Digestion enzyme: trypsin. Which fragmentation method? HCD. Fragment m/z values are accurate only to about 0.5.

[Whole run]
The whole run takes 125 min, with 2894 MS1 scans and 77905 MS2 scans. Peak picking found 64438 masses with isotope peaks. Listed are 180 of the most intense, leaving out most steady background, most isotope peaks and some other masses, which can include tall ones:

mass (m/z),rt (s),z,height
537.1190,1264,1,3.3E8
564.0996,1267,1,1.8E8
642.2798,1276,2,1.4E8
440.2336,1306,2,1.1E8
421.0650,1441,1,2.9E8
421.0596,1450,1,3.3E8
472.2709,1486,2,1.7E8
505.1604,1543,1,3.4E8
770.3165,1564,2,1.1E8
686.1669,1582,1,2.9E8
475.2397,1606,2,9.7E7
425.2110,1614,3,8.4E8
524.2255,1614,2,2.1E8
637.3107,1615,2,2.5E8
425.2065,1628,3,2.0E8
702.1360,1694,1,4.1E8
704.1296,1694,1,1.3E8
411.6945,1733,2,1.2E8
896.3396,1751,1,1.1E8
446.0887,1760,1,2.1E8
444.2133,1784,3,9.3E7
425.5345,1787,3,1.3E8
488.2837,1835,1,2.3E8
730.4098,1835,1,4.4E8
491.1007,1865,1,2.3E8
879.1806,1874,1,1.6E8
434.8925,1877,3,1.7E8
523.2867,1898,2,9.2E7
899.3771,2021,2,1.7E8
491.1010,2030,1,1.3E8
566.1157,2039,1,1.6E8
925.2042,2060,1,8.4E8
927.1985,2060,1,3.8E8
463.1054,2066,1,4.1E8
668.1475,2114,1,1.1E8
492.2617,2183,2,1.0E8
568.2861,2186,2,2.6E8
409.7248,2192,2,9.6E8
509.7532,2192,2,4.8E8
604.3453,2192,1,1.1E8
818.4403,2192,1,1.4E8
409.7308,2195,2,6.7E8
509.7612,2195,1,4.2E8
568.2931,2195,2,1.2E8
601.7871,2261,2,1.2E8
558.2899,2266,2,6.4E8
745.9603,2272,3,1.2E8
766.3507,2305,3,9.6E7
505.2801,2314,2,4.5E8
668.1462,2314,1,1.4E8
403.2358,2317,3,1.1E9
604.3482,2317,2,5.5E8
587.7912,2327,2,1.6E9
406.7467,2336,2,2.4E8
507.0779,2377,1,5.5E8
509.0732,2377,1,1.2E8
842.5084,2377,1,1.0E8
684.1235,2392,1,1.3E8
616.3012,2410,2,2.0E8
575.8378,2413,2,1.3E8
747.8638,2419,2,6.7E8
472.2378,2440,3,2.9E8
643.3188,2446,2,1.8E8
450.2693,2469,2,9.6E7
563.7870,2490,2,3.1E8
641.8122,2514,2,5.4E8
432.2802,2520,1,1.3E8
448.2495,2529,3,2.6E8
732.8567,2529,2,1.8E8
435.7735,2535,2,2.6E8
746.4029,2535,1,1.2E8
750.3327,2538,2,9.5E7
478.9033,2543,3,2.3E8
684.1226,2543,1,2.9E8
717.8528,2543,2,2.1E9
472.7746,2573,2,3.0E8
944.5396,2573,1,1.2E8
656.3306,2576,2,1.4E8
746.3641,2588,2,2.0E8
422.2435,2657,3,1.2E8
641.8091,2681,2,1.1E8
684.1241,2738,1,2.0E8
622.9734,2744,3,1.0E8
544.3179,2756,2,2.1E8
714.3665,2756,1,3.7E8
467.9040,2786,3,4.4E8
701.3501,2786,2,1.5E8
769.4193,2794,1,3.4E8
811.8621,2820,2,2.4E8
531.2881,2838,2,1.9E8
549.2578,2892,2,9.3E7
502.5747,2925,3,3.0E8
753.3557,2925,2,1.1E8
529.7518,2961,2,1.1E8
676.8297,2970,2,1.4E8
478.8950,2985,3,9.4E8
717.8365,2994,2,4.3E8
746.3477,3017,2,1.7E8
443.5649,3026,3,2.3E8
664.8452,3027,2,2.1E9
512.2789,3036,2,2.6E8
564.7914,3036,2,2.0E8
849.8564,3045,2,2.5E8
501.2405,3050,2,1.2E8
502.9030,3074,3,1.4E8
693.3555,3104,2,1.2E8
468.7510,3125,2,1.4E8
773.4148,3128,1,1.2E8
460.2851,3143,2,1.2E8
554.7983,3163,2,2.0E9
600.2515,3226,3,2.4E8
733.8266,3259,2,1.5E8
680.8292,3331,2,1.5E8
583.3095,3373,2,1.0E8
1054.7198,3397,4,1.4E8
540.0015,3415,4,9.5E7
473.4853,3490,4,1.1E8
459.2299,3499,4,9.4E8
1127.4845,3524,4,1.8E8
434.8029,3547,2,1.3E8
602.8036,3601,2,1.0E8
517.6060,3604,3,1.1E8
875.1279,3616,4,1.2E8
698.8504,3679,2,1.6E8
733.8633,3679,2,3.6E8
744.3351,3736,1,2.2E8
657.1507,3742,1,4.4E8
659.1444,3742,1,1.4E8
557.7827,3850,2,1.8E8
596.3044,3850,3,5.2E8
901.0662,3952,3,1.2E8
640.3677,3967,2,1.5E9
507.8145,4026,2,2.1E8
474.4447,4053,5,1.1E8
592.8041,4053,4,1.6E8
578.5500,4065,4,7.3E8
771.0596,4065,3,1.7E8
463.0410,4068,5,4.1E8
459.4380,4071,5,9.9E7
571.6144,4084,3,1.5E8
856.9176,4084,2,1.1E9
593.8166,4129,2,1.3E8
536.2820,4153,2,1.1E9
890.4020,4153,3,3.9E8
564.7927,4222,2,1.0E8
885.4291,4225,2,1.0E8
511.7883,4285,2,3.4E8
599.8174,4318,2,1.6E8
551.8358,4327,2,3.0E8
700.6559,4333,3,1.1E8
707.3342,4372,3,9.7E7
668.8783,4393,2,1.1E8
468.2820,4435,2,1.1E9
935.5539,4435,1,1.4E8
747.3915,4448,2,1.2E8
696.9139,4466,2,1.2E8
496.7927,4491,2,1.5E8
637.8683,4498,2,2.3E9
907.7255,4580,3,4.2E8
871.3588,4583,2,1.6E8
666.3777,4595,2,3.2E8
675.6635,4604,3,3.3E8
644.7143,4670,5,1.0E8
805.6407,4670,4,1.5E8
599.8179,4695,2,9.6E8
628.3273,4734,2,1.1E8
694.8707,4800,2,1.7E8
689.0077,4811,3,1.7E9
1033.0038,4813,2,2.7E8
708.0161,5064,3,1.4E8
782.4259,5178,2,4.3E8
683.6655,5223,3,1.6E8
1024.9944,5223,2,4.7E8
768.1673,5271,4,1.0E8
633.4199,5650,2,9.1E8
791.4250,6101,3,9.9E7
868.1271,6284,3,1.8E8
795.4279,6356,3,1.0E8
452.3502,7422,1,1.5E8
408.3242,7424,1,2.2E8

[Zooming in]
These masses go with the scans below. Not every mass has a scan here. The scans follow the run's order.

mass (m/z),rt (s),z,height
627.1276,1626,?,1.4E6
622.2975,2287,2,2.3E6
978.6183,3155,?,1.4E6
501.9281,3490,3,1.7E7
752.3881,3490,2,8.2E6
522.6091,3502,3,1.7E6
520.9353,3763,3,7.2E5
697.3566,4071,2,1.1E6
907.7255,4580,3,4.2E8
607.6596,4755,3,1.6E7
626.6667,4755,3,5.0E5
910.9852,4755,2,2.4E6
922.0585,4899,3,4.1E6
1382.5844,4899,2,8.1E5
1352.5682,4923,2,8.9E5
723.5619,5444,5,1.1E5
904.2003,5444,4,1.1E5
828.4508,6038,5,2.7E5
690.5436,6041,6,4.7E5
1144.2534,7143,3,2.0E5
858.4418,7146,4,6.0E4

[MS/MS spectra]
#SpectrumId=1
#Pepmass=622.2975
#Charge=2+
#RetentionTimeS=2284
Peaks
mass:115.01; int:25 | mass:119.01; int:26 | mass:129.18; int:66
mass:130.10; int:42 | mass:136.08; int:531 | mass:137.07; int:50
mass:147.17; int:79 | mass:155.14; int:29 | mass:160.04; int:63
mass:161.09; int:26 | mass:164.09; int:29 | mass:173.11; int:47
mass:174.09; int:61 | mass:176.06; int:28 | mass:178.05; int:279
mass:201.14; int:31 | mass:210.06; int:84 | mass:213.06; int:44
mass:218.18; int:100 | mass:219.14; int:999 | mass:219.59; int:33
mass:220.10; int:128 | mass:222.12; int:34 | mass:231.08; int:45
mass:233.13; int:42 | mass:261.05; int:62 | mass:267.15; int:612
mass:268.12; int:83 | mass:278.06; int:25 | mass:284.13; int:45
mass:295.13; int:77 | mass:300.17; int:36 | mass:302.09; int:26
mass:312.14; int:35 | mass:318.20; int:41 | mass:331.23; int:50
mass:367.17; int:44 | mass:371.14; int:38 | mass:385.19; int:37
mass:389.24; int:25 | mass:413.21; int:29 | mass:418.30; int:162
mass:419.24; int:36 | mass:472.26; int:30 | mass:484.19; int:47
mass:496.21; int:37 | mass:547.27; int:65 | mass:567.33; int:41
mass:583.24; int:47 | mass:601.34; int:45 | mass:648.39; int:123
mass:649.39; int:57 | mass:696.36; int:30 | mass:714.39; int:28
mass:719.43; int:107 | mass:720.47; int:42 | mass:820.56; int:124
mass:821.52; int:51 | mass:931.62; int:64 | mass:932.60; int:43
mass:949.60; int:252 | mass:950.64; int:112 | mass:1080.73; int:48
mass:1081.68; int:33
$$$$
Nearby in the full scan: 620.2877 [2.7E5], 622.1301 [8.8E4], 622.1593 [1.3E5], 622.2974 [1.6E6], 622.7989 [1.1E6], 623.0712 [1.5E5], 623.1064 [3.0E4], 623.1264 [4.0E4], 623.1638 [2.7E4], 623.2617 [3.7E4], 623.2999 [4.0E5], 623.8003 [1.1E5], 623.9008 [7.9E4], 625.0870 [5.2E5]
Interpreted peaks:
* 129.18 = y1-H2O+
* 147.17 = y1+
* 201.14 = y2-NH3+
* 218.18 = y2+
* 267.15 = a2+
* 295.13 = b2+
* 331.23 = y3+
* 418.30 = y4+
* 419.24 = y4+ iso1
* 547.27 = y5+
* 648.39 = y6+
* 649.39 = y6+ iso1
* 719.43 = y7+
* 720.47 = y7+ iso1
* 820.56 = y8+
* 821.52 = y8+ iso1
* 949.60 = y9+
* 950.64 = y9+ iso1
Top hit: YMETATESLAK
Conf.: very high, 99%

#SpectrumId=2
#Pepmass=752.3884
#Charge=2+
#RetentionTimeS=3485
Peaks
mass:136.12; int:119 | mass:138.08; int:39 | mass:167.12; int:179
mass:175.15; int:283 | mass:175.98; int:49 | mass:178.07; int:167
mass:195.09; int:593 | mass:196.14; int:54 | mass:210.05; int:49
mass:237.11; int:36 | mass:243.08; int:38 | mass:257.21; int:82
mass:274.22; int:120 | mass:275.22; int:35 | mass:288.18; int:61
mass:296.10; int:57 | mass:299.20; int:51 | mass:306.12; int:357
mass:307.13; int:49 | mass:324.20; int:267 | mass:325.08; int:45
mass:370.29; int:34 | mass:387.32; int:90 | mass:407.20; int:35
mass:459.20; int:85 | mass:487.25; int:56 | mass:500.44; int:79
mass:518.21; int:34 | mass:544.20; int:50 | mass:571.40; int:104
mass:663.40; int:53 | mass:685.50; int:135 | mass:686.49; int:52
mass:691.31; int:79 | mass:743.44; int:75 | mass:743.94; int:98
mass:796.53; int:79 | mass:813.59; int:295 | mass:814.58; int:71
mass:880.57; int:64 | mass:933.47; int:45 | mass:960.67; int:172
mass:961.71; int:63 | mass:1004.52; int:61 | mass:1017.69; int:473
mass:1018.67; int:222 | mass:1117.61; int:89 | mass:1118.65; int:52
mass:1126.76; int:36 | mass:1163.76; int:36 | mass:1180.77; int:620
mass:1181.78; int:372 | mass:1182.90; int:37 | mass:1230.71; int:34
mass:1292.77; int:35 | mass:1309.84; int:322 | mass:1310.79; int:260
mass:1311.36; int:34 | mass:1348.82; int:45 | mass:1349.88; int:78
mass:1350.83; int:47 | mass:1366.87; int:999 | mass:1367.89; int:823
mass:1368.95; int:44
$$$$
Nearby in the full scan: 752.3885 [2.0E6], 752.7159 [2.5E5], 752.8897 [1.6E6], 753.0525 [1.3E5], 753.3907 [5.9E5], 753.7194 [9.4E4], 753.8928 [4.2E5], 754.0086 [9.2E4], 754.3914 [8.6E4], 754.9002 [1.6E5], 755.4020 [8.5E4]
Interpreted peaks:
* 136.12 = immonium Y
* 167.12 = a2+
* 175.15 = y1+
* 195.09 = b2+
* 257.21 = y2-NH3+
* 274.22 = y2+
* 306.12 = b3-H2O+
* 324.20 = b3+
* 370.29 = y3-NH3+
* 387.32 = y3+
* 459.20 = a4+
* 487.25 = b4+
* 500.44 = y4+
* 544.20 = b5+
* 571.40 = y5+
* 663.40 = a6+
* 685.50 = y6+
* 686.49 = y6+ iso1
* 691.31 = b6+
* 743.44 = precursor-H2O++
* 796.53 = y7-NH3+
* 813.59 = y7+
* 814.58 = y7+ iso1
* 933.47 = b8+
* 960.67 = y8+
* 961.71 = y8+ iso1
* 1004.52 = b9+
* 1017.69 = y9+
* 1018.67 = y9+ iso1
* 1117.61 = b10+
* 1118.65 = b10+ iso1
* 1163.76 = y10-NH3+
* 1180.77 = y10+
* 1181.78 = y10+ iso1
* 1230.71 = b11+
* 1292.77 = y11-NH3+
* 1309.84 = y11+
* 1310.79 = y11+ iso1
* 1348.82 = y12-H2O+
* 1366.87 = y12+
* 1367.89 = y12+ iso1
Top hit: HGEYGFQNALIVR
Conf.: very high, 99%

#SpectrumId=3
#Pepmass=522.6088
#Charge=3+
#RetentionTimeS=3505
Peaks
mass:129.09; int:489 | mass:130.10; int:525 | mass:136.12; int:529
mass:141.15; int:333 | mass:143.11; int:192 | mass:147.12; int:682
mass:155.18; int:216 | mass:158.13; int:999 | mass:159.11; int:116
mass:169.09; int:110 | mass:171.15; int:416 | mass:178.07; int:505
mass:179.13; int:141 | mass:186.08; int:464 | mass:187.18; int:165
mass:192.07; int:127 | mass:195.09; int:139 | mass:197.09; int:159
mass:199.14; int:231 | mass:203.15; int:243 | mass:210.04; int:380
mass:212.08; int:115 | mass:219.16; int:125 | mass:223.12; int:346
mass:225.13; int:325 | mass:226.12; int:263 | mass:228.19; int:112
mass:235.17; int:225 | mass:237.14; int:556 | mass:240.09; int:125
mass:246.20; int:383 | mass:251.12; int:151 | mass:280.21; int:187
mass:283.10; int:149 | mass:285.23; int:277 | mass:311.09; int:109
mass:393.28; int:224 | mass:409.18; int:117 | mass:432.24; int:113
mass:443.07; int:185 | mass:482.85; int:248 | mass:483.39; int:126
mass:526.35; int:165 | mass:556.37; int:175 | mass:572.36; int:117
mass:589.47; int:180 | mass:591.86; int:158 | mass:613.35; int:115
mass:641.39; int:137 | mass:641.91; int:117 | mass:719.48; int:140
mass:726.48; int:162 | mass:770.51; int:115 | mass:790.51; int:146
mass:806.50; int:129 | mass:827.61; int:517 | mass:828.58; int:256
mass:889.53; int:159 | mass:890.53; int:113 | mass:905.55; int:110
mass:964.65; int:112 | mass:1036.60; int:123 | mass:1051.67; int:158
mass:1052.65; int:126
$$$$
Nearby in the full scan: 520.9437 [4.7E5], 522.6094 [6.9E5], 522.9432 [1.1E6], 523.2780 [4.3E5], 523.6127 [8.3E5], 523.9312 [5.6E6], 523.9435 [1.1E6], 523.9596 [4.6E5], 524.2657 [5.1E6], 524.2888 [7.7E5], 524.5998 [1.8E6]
Interpreted peaks:
* 129.09 = y1-H2O+
* 130.10 = y1-NH3+
* 136.12 = immonium Y
* 147.12 = y1+
* 158.13 = a2+
* 169.09 = b2-NH3+
* 186.08 = b2+
* 228.19 = y2-H2O+
* 246.20 = y2+
* 285.23 = b3+
* 393.28 = y3+
* 482.85 = y8++
* 526.35 = y9++
* 556.37 = y4+
* 591.86 = y10++
* 641.39 = y11++
* 726.48 = y13++
* 770.51 = y6+
* 827.61 = y7+
* 828.58 = y7+ iso1
* 964.65 = y8+
* 1051.67 = y9+
* 1052.65 = y9+ iso1
Top hit: NAVVMSHGTLYFVK
Conf.: very high, 99%

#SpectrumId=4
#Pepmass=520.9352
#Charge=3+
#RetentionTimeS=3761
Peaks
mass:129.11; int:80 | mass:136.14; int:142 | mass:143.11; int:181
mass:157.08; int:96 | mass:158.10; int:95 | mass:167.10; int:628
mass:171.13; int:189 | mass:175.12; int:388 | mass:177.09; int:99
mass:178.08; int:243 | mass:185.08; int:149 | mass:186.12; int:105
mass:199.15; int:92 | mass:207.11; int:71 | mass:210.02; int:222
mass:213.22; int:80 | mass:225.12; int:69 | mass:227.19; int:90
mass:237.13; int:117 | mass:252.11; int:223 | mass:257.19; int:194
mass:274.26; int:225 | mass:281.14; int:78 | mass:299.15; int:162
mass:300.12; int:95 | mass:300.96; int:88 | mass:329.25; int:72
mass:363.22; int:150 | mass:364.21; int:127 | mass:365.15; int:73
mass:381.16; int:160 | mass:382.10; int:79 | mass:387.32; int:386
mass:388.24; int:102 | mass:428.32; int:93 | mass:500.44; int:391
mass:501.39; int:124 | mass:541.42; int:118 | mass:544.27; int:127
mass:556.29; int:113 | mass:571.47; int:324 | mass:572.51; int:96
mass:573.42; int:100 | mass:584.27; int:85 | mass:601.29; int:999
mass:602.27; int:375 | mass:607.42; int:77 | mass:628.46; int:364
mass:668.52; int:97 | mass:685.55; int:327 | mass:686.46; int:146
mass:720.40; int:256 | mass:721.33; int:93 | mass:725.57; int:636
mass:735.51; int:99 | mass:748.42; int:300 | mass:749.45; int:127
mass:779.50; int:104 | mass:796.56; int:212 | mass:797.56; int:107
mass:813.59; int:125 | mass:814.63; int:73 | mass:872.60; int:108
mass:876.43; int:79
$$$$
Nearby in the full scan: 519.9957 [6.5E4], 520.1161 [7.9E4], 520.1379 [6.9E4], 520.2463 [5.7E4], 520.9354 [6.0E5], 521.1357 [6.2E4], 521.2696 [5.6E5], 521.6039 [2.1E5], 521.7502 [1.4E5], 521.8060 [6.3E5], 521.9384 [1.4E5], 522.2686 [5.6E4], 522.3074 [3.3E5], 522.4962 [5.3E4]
Interpreted peaks:
* 136.14 = immonium Y
* 167.10 = a1+
* 175.12 = y1+
* 252.11 = b2+
* 257.19 = y2-NH3+
* 274.26 = y2+
* 363.22 = b3-H2O+
* 381.16 = b3+
* 387.32 = y3+
* 388.24 = y3+ iso1
* 500.44 = y4+
* 501.39 = y4+ iso1
* 544.27 = b4+
* 571.47 = y5+
* 572.51 = y5+ iso1
* 601.29 = b5+
* 602.27 = b5+ iso1
* 685.55 = y6+
* 686.46 = y6+ iso1
* 748.42 = b6+
* 749.45 = b6+ iso1
* 796.56 = y7-NH3+
* 797.56 = y7-NH3+ iso1
* 813.59 = y7+
* 814.63 = y7+ iso1
* 876.43 = b7+
Top hit: (+57.02)-HGEYGFQNALIVR
Conf.: low, 40%
Other candidates: H(+57.02)GEYGFQNALIVR [very low, 35%]; something else [very low, 25%]

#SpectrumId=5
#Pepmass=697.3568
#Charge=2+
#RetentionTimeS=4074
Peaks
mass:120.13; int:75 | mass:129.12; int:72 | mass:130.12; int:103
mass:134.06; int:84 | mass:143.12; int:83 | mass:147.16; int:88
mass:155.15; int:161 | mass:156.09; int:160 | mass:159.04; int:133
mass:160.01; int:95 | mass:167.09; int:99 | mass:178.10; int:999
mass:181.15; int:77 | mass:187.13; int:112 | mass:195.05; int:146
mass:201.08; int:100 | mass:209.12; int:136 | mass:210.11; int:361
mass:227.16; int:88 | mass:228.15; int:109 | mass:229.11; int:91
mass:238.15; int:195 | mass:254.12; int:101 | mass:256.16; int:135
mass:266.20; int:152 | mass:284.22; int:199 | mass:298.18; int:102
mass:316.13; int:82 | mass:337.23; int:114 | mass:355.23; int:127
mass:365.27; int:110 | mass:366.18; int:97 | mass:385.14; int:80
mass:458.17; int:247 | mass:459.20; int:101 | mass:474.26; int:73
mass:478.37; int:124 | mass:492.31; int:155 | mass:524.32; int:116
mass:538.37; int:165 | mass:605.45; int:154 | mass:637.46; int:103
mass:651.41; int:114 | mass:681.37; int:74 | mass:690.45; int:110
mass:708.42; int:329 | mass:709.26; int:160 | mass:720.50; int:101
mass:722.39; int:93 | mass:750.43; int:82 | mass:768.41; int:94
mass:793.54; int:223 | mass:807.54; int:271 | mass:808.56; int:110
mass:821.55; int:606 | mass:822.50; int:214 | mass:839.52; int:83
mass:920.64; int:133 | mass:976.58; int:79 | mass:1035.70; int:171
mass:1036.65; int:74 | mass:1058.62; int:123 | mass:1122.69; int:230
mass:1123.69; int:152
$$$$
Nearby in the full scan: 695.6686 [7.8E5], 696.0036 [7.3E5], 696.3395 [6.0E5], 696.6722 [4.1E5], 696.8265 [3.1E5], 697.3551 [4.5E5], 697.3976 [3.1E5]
Interpreted peaks:
* 129.12 = y1-H2O+
* 130.12 = y1-NH3+
* 147.16 = y1+
* 159.04 = b2+
* 254.12 = b3-H2O+
* 266.20 = y2-H2O+
* 284.22 = y2+
* 337.23 = y3-H2O+
* 355.23 = y3+
* 492.31 = y4+
* 605.45 = y5+
* 720.50 = y6+
* 807.54 = y7+
* 808.56 = y7+ iso1
* 920.64 = y8+
* 1035.70 = y9+
* 1036.65 = y9+ iso1
* 1122.69 = y10+
* 1123.69 = y10+ iso1
Top hit: GTLSDLSDLHAHK
Conf.: very high, 99%

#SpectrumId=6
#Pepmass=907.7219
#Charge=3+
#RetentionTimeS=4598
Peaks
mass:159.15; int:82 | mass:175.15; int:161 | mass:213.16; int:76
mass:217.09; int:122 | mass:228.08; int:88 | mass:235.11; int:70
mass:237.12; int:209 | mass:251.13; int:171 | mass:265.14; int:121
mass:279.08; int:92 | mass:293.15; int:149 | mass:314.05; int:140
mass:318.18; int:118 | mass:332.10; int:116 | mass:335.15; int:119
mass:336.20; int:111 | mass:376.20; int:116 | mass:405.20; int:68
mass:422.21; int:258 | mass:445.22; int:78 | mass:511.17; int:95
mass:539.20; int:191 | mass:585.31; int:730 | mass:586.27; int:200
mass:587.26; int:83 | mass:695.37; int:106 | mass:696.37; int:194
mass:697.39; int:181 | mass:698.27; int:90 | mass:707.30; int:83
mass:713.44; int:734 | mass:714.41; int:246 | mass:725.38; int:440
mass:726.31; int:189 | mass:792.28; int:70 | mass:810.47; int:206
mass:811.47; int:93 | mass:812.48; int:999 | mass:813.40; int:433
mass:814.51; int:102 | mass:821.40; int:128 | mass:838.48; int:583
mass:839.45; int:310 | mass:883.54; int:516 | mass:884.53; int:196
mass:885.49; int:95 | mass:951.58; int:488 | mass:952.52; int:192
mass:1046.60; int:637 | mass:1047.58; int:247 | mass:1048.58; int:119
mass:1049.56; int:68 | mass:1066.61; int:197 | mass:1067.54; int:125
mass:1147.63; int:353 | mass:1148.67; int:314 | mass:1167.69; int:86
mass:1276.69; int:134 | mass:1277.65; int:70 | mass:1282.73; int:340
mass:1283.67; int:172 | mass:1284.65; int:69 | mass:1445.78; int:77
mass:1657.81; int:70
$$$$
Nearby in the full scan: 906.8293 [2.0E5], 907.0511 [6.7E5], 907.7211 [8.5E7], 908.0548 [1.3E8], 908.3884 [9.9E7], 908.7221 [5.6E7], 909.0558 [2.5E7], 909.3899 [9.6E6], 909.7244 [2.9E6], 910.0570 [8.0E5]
Interpreted peaks:
* 159.15 = immonium W
* 175.15 = y1+
* 293.15 = y4++
* 318.18 = y2-NH3+
* 335.15 = y2+
* 405.20 = y3-NH3+
* 422.21 = y3+
* 539.20 = b5+
* 585.31 = y4+
* 586.27 = y4+ iso1
* 695.37 = y5-H2O+
* 696.37 = y5-NH3+
* 707.30 = b6-H2O+
* 713.44 = y5+
* 714.41 = y5+ iso1
* 725.38 = b6+
* 726.31 = b6+ iso1
* 810.47 = a7+
* 812.48 = y6+
* 813.40 = y6+ iso1
* 821.40 = b7-NH3+
* 838.48 = b7+ or b14++
* 883.54 = y7+
* 884.53 = y7+ iso1
* 951.58 = b8+
* 952.52 = b8+ iso1
* 1046.60 = y8+
* 1047.58 = y8+ iso1
* 1066.61 = b9+
* 1067.54 = b9+ iso1
* 1147.63 = y9+
* 1148.67 = y9+ iso1
* 1167.69 = b10+
* 1276.69 = y10+
* 1277.65 = y10+ iso1
* 1282.73 = b11+
* 1283.67 = b11+ iso1
* 1445.78 = b12+
* 1657.81 = b14-H2O+
Top hit: GNDDHWIIDTDYETYAVQYSC(+57.02)R
Conf.: very high, 99%

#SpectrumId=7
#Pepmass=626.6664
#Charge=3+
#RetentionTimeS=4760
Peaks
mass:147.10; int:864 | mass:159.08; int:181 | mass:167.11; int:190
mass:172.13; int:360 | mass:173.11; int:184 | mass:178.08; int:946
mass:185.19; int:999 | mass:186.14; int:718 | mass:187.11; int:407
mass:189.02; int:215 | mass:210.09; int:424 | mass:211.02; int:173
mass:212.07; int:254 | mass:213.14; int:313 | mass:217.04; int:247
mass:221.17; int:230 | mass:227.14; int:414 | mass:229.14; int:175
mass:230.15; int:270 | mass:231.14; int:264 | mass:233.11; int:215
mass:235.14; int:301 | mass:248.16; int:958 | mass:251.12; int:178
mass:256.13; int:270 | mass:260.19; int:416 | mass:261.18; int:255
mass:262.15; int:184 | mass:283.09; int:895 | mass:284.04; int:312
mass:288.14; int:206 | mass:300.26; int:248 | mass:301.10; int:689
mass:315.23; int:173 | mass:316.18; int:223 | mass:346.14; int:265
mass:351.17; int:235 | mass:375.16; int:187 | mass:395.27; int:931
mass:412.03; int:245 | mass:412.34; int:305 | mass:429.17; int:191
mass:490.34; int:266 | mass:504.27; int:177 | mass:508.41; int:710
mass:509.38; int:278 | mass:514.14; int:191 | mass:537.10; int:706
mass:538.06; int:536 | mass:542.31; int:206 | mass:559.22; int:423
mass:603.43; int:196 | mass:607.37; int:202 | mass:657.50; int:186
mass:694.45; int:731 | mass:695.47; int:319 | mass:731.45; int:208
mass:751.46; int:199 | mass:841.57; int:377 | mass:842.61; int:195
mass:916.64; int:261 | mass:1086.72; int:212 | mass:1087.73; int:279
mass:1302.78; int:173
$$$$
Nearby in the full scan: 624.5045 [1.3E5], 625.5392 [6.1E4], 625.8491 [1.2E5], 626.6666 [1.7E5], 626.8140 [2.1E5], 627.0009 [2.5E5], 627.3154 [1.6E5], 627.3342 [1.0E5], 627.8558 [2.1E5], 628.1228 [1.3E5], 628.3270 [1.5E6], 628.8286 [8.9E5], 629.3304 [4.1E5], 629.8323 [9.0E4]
Interpreted peaks:
* 147.10 = y1+
* 185.19 = a2+
* 213.14 = b2+
* 260.19 = y2+
* 300.26 = a3+
* 375.16 = y3+
* 429.17 = b4+
* 490.34 = y4+
* 603.43 = y5+
* 731.45 = y6+
* 916.64 = y7+
* 1086.72 = y9+
* 1302.78 = y11+
Top hit: VLDTFSEGLK(+57.02)QLDDLK
Conf.: moderate, 70%
Other candidates: VLDTFSE(+57.02)GLKQLDDLK [very low, 15%]; something else [very low, 15%]

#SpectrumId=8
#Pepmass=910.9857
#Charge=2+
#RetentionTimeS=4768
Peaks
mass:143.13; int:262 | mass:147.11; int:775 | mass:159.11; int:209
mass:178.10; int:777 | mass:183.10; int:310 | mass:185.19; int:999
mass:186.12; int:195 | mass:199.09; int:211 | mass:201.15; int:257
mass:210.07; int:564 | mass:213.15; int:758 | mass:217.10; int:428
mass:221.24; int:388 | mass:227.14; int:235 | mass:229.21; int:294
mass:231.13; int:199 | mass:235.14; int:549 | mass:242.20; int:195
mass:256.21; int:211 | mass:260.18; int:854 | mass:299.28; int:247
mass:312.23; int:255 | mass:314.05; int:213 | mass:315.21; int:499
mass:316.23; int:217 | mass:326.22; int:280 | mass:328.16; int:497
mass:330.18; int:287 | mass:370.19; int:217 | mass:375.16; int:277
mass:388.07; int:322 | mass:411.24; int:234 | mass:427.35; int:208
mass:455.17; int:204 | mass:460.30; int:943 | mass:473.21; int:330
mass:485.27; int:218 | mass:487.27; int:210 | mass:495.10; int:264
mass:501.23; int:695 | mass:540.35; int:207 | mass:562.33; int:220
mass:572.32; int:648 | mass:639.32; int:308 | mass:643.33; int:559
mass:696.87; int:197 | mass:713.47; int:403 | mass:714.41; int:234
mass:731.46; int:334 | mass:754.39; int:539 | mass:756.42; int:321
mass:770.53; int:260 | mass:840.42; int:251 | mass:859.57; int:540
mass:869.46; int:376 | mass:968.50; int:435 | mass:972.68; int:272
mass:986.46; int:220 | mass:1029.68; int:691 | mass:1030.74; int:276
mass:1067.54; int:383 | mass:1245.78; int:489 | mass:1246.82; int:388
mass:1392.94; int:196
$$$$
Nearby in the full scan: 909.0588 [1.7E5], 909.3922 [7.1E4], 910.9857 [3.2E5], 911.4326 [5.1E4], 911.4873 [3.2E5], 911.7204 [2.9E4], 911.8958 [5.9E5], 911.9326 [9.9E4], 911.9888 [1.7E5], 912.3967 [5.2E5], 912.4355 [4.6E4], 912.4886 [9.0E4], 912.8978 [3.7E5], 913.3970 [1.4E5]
Interpreted peaks:
* 147.11 = y1+
* 185.19 = a2+
* 213.15 = b2+
* 242.20 = y2-H2O+
* 260.18 = y2+
* 328.16 = b3+
* 375.16 = y3+
* 411.24 = b4-H2O+
* 487.27 = y8++
* 696.87 = y12++
* 731.46 = y6+
* 859.57 = y7+
* 972.68 = y8+
* 1029.68 = y9+
* 1030.74 = y9+ iso1
* 1245.78 = y11+
* 1246.82 = y11+ iso1
* 1392.94 = y12+
Top hit: VLDTFSEGLKQLDDLK
Conf.: very high, 99%

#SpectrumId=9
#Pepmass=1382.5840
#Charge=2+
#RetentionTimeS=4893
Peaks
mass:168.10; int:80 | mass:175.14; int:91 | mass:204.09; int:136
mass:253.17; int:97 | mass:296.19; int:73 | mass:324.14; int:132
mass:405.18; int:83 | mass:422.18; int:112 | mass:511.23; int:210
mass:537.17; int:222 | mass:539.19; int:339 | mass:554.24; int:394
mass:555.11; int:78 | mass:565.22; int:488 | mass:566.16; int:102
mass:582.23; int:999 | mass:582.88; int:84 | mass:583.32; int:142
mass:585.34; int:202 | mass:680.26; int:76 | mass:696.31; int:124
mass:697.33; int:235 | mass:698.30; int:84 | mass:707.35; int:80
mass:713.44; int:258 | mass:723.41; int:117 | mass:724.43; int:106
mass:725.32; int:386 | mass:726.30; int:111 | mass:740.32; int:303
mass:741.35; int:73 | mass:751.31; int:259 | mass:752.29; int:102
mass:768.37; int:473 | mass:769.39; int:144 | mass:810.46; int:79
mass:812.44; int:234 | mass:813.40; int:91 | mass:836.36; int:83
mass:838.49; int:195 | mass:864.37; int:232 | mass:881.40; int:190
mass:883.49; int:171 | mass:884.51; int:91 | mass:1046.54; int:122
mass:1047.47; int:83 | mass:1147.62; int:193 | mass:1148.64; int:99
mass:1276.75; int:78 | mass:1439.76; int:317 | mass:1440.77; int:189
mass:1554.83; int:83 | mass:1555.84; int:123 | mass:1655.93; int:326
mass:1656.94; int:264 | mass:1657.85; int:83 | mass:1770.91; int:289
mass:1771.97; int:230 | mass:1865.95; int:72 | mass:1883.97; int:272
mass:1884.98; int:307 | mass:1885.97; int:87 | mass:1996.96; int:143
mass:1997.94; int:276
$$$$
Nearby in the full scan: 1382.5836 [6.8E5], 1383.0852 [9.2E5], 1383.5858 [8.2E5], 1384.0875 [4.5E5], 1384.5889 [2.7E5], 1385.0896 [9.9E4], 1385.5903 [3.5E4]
Relative to scan 6, the neutral mass is about 43.01 Da heavier. Recurring here: that scan's y3+, y4+, y5+, y6+, y7+, y8+, y9+ and y10+. Moved by the same mass: scan 6's b5+ to 582.23, b6+ to 768.37.
Interpreted peaks:
* 175.14 = y1+
* 405.18 = y3-NH3+
* 422.18 = y3+
* 554.24 = a5+
* 565.22 = b5-NH3+
* 566.16 = b5-NH3+ iso1
* 582.23 = b5+
* 585.34 = y4+
* 696.31 = y5-NH3+
* 713.44 = y5+
* 740.32 = a6+
* 751.31 = b6-NH3+
* 752.29 = b6-NH3+ iso1
* 768.37 = b6+
* 769.39 = b6+ iso1
* 812.44 = y6+
* 813.40 = y6+ iso1
* 864.37 = b7-NH3+
* 881.40 = b7+
* 883.49 = y7+
* 884.51 = y7+ iso1
* 1046.54 = y8+
* 1047.47 = y8+ iso1
* 1147.62 = y9+
* 1148.64 = y9+ iso1
* 1276.75 = y10+
* 1439.76 = y11+
* 1440.77 = y11+ iso1
* 1554.83 = y12+
* 1655.93 = y13+
* 1656.94 = y13+ iso1
* 1770.91 = y14+
* 1771.97 = y14+ iso1
* 1865.95 = y15-H2O+
* 1883.97 = y15+
* 1884.98 = y15+ iso1
* 1996.96 = y16+
Top hit: (+43.01)-GNDDHWIIDTDYETYAVQYSC(+57.02)R
Conf.: high, 85%
Other candidates: something else [very low, 15%]

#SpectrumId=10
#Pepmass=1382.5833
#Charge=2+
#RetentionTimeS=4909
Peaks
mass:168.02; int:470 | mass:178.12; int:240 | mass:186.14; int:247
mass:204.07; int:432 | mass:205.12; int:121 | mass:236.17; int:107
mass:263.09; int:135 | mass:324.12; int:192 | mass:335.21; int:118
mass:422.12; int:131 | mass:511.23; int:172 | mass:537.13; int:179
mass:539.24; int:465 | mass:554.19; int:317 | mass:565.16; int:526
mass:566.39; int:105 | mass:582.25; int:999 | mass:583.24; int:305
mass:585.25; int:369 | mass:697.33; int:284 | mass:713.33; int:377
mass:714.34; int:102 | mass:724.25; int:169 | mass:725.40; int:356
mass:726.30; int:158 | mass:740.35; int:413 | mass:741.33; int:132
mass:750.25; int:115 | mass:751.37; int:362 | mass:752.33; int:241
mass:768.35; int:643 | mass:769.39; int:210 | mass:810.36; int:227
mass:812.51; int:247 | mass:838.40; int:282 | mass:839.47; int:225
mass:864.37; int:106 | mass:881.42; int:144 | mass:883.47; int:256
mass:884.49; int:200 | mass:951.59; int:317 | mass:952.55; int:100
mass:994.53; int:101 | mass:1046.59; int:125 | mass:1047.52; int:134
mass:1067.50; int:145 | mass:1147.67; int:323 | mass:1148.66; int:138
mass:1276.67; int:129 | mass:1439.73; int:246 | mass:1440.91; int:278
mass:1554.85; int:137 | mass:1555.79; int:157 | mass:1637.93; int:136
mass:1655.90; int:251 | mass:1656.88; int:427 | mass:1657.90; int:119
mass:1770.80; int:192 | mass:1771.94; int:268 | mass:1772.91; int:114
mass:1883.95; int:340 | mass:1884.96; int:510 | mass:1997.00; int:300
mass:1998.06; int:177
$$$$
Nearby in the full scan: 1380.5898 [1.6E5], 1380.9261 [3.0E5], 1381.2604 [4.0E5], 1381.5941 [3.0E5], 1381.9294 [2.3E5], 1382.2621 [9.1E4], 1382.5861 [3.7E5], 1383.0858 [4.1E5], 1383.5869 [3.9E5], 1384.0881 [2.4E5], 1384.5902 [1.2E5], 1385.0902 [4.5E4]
Same precursor as scan 9 and at about the same time. Recurring here: scan 9's y9+, y10+, y11+, y12+, y13+, y14+, y15+ and y16+.
Interpreted peaks:
* 335.21 = y2+
* 422.12 = y3+
* 554.19 = a5+
* 565.16 = b5-NH3+
* 582.25 = b5+
* 583.24 = b5+ iso1
* 585.25 = y4+
* 713.33 = y5+
* 714.34 = y5+ iso1
* 740.35 = a6+
* 750.25 = b6-H2O+
* 751.37 = b6-NH3+
* 768.35 = b6+
* 769.39 = b6+ iso1
* 812.51 = y6+
* 864.37 = b7-NH3+
* 881.42 = b7+
* 883.47 = y7+
* 994.53 = b8+
* 1046.59 = y8+
* 1147.67 = y9+
* 1148.66 = y9+ iso1
* 1276.67 = y10+
* 1439.73 = y11+
* 1554.85 = y12+
* 1555.79 = y12+ iso1
* 1655.90 = y13+
* 1770.80 = y14+
* 1883.95 = y15+
* 1997.00 = y16+
* 1998.06 = y16+ iso1
Top hit: (+43.01)-GNDDHWIIDTDYETYAVQYSC(+57.02)R
Conf.: moderate, 75%
Other candidates: something else [very low, 25%]

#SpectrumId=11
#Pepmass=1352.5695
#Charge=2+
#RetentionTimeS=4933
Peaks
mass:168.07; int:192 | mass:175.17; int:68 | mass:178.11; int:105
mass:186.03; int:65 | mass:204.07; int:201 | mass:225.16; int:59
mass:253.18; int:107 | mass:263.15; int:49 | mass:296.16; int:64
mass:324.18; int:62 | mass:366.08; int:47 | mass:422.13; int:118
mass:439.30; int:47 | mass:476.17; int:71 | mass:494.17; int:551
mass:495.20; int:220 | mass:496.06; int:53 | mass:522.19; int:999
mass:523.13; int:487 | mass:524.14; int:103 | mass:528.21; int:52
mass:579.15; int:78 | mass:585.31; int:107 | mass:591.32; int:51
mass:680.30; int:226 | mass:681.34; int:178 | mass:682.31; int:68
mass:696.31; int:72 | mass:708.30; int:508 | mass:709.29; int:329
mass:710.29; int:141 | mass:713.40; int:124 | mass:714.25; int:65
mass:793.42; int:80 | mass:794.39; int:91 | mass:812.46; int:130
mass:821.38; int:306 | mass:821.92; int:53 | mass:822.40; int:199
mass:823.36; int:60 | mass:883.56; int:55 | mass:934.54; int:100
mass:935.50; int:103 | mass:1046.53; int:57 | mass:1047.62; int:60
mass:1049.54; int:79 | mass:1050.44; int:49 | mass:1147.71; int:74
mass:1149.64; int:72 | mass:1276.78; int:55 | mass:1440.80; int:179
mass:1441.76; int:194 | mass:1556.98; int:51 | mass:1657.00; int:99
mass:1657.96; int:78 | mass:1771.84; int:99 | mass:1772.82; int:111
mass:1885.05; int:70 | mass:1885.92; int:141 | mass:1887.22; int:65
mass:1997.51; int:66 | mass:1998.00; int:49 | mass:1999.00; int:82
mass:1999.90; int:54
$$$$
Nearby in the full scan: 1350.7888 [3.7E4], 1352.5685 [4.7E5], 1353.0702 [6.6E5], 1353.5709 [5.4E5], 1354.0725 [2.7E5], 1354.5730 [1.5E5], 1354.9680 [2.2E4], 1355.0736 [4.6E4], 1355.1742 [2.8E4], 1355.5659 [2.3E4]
Against scan 6, the neutral mass is about 17.02 Da lighter. The peaks in common include that scan's y3+, y4+, y5+, y6+, y7+, y8+, y9+ and y10+. Shifted by that mass: that scan's b5+ to 522.19, b6+ to 708.30, b8+ to 934.54, b9+ to 1049.54.
Interpreted peaks:
* 175.17 = y1+
* 253.18 = b3-NH3+
* 422.13 = y3+
* 494.17 = a5+
* 522.19 = b5+
* 585.31 = y4+
* 680.30 = a6+
* 696.31 = y5-NH3+
* 708.30 = b6+
* 713.40 = y5+
* 714.25 = y5+ iso1
* 793.42 = a7+
* 794.39 = y6-H2O+
* 812.46 = y6+
* 821.38 = b7+
* 883.56 = y7+
* 934.54 = b8+
* 1046.53 = y8+
* 1049.54 = b9+
* 1050.44 = b9+ iso1
* 1147.71 = y9+
* 1276.78 = y10+
Top hit: GN(-17.03)DDHWIIDTDYETYAVQYSC(+57.02)R
Conf.: moderate, 70%
Other candidates: something else [very low, 30%]

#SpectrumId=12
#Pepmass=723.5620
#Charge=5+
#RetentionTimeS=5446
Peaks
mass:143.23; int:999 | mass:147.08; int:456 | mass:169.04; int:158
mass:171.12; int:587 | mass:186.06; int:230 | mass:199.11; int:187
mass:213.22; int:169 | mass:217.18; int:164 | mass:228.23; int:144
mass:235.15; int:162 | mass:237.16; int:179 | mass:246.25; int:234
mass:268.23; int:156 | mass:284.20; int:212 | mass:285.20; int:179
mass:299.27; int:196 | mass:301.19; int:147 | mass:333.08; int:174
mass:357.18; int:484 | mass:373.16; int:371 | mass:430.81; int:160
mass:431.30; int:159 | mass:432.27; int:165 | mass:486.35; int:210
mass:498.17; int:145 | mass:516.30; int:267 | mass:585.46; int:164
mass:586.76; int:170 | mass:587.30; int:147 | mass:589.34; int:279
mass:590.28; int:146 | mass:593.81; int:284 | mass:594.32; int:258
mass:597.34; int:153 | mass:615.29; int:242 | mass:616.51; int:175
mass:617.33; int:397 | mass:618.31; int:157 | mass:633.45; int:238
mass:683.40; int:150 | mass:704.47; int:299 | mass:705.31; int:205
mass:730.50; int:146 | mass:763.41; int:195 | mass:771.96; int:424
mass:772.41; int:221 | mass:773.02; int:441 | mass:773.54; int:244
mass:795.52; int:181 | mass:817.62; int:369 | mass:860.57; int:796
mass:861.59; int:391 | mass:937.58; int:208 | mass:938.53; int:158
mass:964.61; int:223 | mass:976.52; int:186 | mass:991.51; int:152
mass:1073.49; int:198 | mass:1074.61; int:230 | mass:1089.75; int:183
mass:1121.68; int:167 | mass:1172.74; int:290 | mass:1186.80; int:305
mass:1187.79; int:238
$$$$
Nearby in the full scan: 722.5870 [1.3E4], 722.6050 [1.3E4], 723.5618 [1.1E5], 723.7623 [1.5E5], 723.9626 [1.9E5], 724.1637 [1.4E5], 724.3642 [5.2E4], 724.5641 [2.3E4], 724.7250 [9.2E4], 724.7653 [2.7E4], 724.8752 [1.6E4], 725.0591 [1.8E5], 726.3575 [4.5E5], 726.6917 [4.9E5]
Interpreted peaks:
* 143.23 = a2+
* 147.08 = y1+
* 171.12 = b2+
* 228.23 = y2-H2O+
* 246.25 = y2+
* 284.20 = b3+
* 430.81 = y8++
* 593.81 = y17+++ or y11++
* 763.41 = y7+ or b7+
* 771.96 = b21+++ or y15++
* 817.62 = b14++
* 860.57 = y8+
* 861.59 = y8+ iso1
* 1089.75 = y10+
* 1186.80 = y11+
* 1187.79 = y11+ iso1
Top hit: GLLGQFFHPFDFQVSDVHPGSDPTKPDATMVVK
Conf.: high, 90%

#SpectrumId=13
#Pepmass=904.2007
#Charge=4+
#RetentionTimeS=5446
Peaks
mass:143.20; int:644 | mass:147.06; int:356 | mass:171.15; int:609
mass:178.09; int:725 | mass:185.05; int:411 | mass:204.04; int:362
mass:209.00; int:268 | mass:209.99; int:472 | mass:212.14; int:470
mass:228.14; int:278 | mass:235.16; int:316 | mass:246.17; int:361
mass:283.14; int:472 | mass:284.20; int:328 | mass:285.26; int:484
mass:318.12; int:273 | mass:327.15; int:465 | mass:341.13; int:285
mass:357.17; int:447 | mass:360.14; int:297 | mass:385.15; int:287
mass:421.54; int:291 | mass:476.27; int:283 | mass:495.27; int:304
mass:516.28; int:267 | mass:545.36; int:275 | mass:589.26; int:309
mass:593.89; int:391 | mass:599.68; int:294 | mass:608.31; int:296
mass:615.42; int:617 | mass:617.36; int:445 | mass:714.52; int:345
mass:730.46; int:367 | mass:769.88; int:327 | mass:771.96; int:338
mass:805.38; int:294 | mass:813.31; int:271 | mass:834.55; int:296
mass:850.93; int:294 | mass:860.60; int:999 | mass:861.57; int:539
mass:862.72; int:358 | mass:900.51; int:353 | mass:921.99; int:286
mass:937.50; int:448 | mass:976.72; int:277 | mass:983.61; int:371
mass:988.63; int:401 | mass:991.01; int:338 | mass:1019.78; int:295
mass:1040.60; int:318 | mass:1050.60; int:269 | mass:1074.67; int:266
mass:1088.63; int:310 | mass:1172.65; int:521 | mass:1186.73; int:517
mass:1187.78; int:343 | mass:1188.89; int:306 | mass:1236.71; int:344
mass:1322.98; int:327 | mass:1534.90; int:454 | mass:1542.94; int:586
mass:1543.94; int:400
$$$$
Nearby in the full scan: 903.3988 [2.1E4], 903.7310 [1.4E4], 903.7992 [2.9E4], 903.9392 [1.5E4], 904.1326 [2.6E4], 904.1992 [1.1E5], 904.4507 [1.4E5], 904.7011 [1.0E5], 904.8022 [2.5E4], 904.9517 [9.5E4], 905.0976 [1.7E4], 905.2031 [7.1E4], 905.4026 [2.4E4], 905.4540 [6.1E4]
Same neutral mass as scan 12, at another charge and at about the same time. The peaks in common include that scan's b2+, y1+, y2+, y8+ and y11+.
Interpreted peaks:
* 143.20 = a2+
* 147.06 = y1+
* 171.15 = b2+
* 228.14 = y2-H2O+
* 246.17 = y2+
* 341.13 = b4+
* 476.27 = y4+
* 545.36 = y10++
* 593.89 = y17+++ or y11++
* 771.96 = b21+++ or y15++
* 860.60 = y8+
* 861.57 = y8+ iso1
* 900.51 = b8+
* 988.63 = y9+
* 991.01 = y19++
* 1040.60 = y20++
* 1186.73 = y11+
* 1187.78 = y11+ iso1
* 1534.90 = b13+
* 1542.94 = y15+
* 1543.94 = y15+ iso1
Top hit: GLLGQFFHPFDFQVSDVHPGSDPTKPDATMVVK
Conf.: high, 90%

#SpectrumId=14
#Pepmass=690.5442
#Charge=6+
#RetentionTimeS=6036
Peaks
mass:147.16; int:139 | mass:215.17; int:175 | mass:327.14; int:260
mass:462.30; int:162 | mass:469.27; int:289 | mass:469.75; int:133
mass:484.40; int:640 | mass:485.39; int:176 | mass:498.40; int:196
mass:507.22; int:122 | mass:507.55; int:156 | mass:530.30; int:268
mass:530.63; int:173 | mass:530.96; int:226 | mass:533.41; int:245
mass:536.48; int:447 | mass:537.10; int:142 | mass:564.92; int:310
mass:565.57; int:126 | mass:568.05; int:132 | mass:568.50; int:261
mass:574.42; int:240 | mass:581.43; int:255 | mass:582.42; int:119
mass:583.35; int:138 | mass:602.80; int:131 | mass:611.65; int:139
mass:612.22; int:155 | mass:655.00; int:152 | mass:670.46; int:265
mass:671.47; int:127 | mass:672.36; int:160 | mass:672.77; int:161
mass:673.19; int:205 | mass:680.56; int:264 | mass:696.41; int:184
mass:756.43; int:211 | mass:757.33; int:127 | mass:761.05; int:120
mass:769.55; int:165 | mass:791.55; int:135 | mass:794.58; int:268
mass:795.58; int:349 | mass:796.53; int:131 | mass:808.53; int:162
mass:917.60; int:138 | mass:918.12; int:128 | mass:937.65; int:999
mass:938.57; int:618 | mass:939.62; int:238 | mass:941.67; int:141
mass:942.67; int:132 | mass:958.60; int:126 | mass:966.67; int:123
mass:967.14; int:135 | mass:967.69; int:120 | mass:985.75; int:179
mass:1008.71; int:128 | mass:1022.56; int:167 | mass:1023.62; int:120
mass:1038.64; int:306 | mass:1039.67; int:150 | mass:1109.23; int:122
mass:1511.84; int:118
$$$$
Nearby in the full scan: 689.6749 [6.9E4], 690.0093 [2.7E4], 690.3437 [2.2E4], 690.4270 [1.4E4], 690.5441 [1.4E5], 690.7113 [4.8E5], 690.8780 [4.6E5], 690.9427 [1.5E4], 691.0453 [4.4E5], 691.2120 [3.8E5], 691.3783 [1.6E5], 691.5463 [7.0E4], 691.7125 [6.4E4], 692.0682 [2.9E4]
Interpreted peaks:
* 147.16 = y1+
* 462.30 = y4+
* 484.40 = b4+
* 485.39 = b4+ iso1
* 533.41 = y5+
* 581.43 = b5+
* 582.42 = b5+ iso1
* 670.46 = y6+
* 671.47 = y6+ iso1
* 680.56 = b6+
* 756.43 = y14++
* 769.55 = y7+
* 794.58 = b7+
* 937.65 = y9+
* 938.57 = y9+ iso1
* 941.67 = b8+
* 966.67 = b17++
* 1038.64 = y10+
* 1039.67 = y10+ iso1
* 1109.23 = b20++
* 1511.84 = y14+
Top hit: LRVDPVNFKLLSHSLLVTLAC(+57.02)HLPNDFTPAVHASLDK
Conf.: very high, 99%

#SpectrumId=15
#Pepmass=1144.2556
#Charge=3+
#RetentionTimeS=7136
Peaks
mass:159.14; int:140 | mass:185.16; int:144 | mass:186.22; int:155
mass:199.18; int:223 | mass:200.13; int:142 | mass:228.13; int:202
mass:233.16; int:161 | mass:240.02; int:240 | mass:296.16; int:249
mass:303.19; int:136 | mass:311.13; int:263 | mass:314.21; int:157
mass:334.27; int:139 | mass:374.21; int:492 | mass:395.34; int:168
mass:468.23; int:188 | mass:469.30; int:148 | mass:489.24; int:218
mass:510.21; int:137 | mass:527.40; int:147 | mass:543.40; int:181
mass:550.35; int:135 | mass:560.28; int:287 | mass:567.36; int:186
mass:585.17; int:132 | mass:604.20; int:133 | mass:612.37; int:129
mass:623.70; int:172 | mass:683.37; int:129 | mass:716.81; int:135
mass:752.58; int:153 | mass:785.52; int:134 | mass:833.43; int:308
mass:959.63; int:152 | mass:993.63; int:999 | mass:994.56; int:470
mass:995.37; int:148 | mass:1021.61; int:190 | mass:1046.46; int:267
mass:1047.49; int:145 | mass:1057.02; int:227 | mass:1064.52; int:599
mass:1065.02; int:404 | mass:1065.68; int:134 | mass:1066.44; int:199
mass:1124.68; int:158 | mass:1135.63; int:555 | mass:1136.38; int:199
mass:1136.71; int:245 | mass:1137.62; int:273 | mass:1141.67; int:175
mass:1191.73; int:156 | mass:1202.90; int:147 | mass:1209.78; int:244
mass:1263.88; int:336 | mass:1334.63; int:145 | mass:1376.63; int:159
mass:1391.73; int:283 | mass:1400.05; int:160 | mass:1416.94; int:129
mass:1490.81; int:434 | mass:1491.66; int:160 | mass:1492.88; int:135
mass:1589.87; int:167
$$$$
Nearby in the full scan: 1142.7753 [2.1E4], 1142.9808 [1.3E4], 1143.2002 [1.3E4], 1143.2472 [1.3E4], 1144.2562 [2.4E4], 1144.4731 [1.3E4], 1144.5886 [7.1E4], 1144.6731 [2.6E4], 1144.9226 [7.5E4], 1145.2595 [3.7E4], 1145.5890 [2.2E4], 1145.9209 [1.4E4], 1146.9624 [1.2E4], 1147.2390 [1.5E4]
Interpreted peaks:
* 199.18 = a2+
* 228.13 = y2-H2O+
* 296.16 = b3-H2O+
* 303.19 = y3+
* 314.21 = b3+
* 374.21 = y4+
* 395.34 = b4-H2O+
* 489.24 = y5+
* 543.40 = y6-NH3+ or b5-NH3+
* 560.28 = y6+ or b5+
* 833.43 = y8+
* 959.63 = b9+
* 993.63 = y9+
* 994.56 = y9+ iso1
* 1046.46 = y10-H2O+
* 1047.49 = y10-H2O+ iso1
* 1064.52 = y10+
* 1135.63 = y11+
* 1263.88 = y12+
* 1391.73 = y13+
* 1416.94 = b14+
* 1490.81 = y14+
* 1491.66 = y14+ iso1
* 1589.87 = y15+
Top hit: LISVFSSPQELGASLAQLVVQQAAC(+57.02)C(+57.02)LADAGAR
Conf.: high, 90%

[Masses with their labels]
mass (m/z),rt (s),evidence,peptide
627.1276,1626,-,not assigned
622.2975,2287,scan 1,YMETATESLAK
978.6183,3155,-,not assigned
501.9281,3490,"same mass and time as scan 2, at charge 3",HGEYGFQNALIVR
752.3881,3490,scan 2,HGEYGFQNALIVR
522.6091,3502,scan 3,NAVVMSHGTLYFVK
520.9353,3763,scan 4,(+57.02)-HGEYGFQNALIVR (only a guess)
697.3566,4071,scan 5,GTLSDLSDLHAHK
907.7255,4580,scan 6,GNDDHWIIDTDYETYAVQYSC(+57.02)R
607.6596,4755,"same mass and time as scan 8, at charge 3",VLDTFSEGLKQLDDLK
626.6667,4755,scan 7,VLDTFSEGLK(+57.02)QLDDLK (site uncertain)
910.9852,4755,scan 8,VLDTFSEGLKQLDDLK
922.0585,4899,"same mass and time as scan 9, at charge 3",(+43.01)-GNDDHWIIDTDYETYAVQYSC(+57.02)R
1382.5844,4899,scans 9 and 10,(+43.01)-GNDDHWIIDTDYETYAVQYSC(+57.02)R
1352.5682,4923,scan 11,GN(-17.03)DDHWIIDTDYETYAVQYSC(+57.02)R (uncertain)
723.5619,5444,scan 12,GLLGQFFHPFDFQVSDVHPGSDPTKPDATMVVK
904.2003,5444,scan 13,GLLGQFFHPFDFQVSDVHPGSDPTKPDATMVVK
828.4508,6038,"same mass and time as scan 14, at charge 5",LRVDPVNFKLLSHSLLVTLAC(+57.02)HLPNDFTPAVHASLDK
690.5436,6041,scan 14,LRVDPVNFKLLSHSLLVTLAC(+57.02)HLPNDFTPAVHASLDK
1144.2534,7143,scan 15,LISVFSSPQELGASLAQLVVQQAAC(+57.02)C(+57.02)LADAGAR
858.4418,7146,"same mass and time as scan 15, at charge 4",LISVFSSPQELGASLAQLVVQQAAC(+57.02)C(+57.02)LADAGAR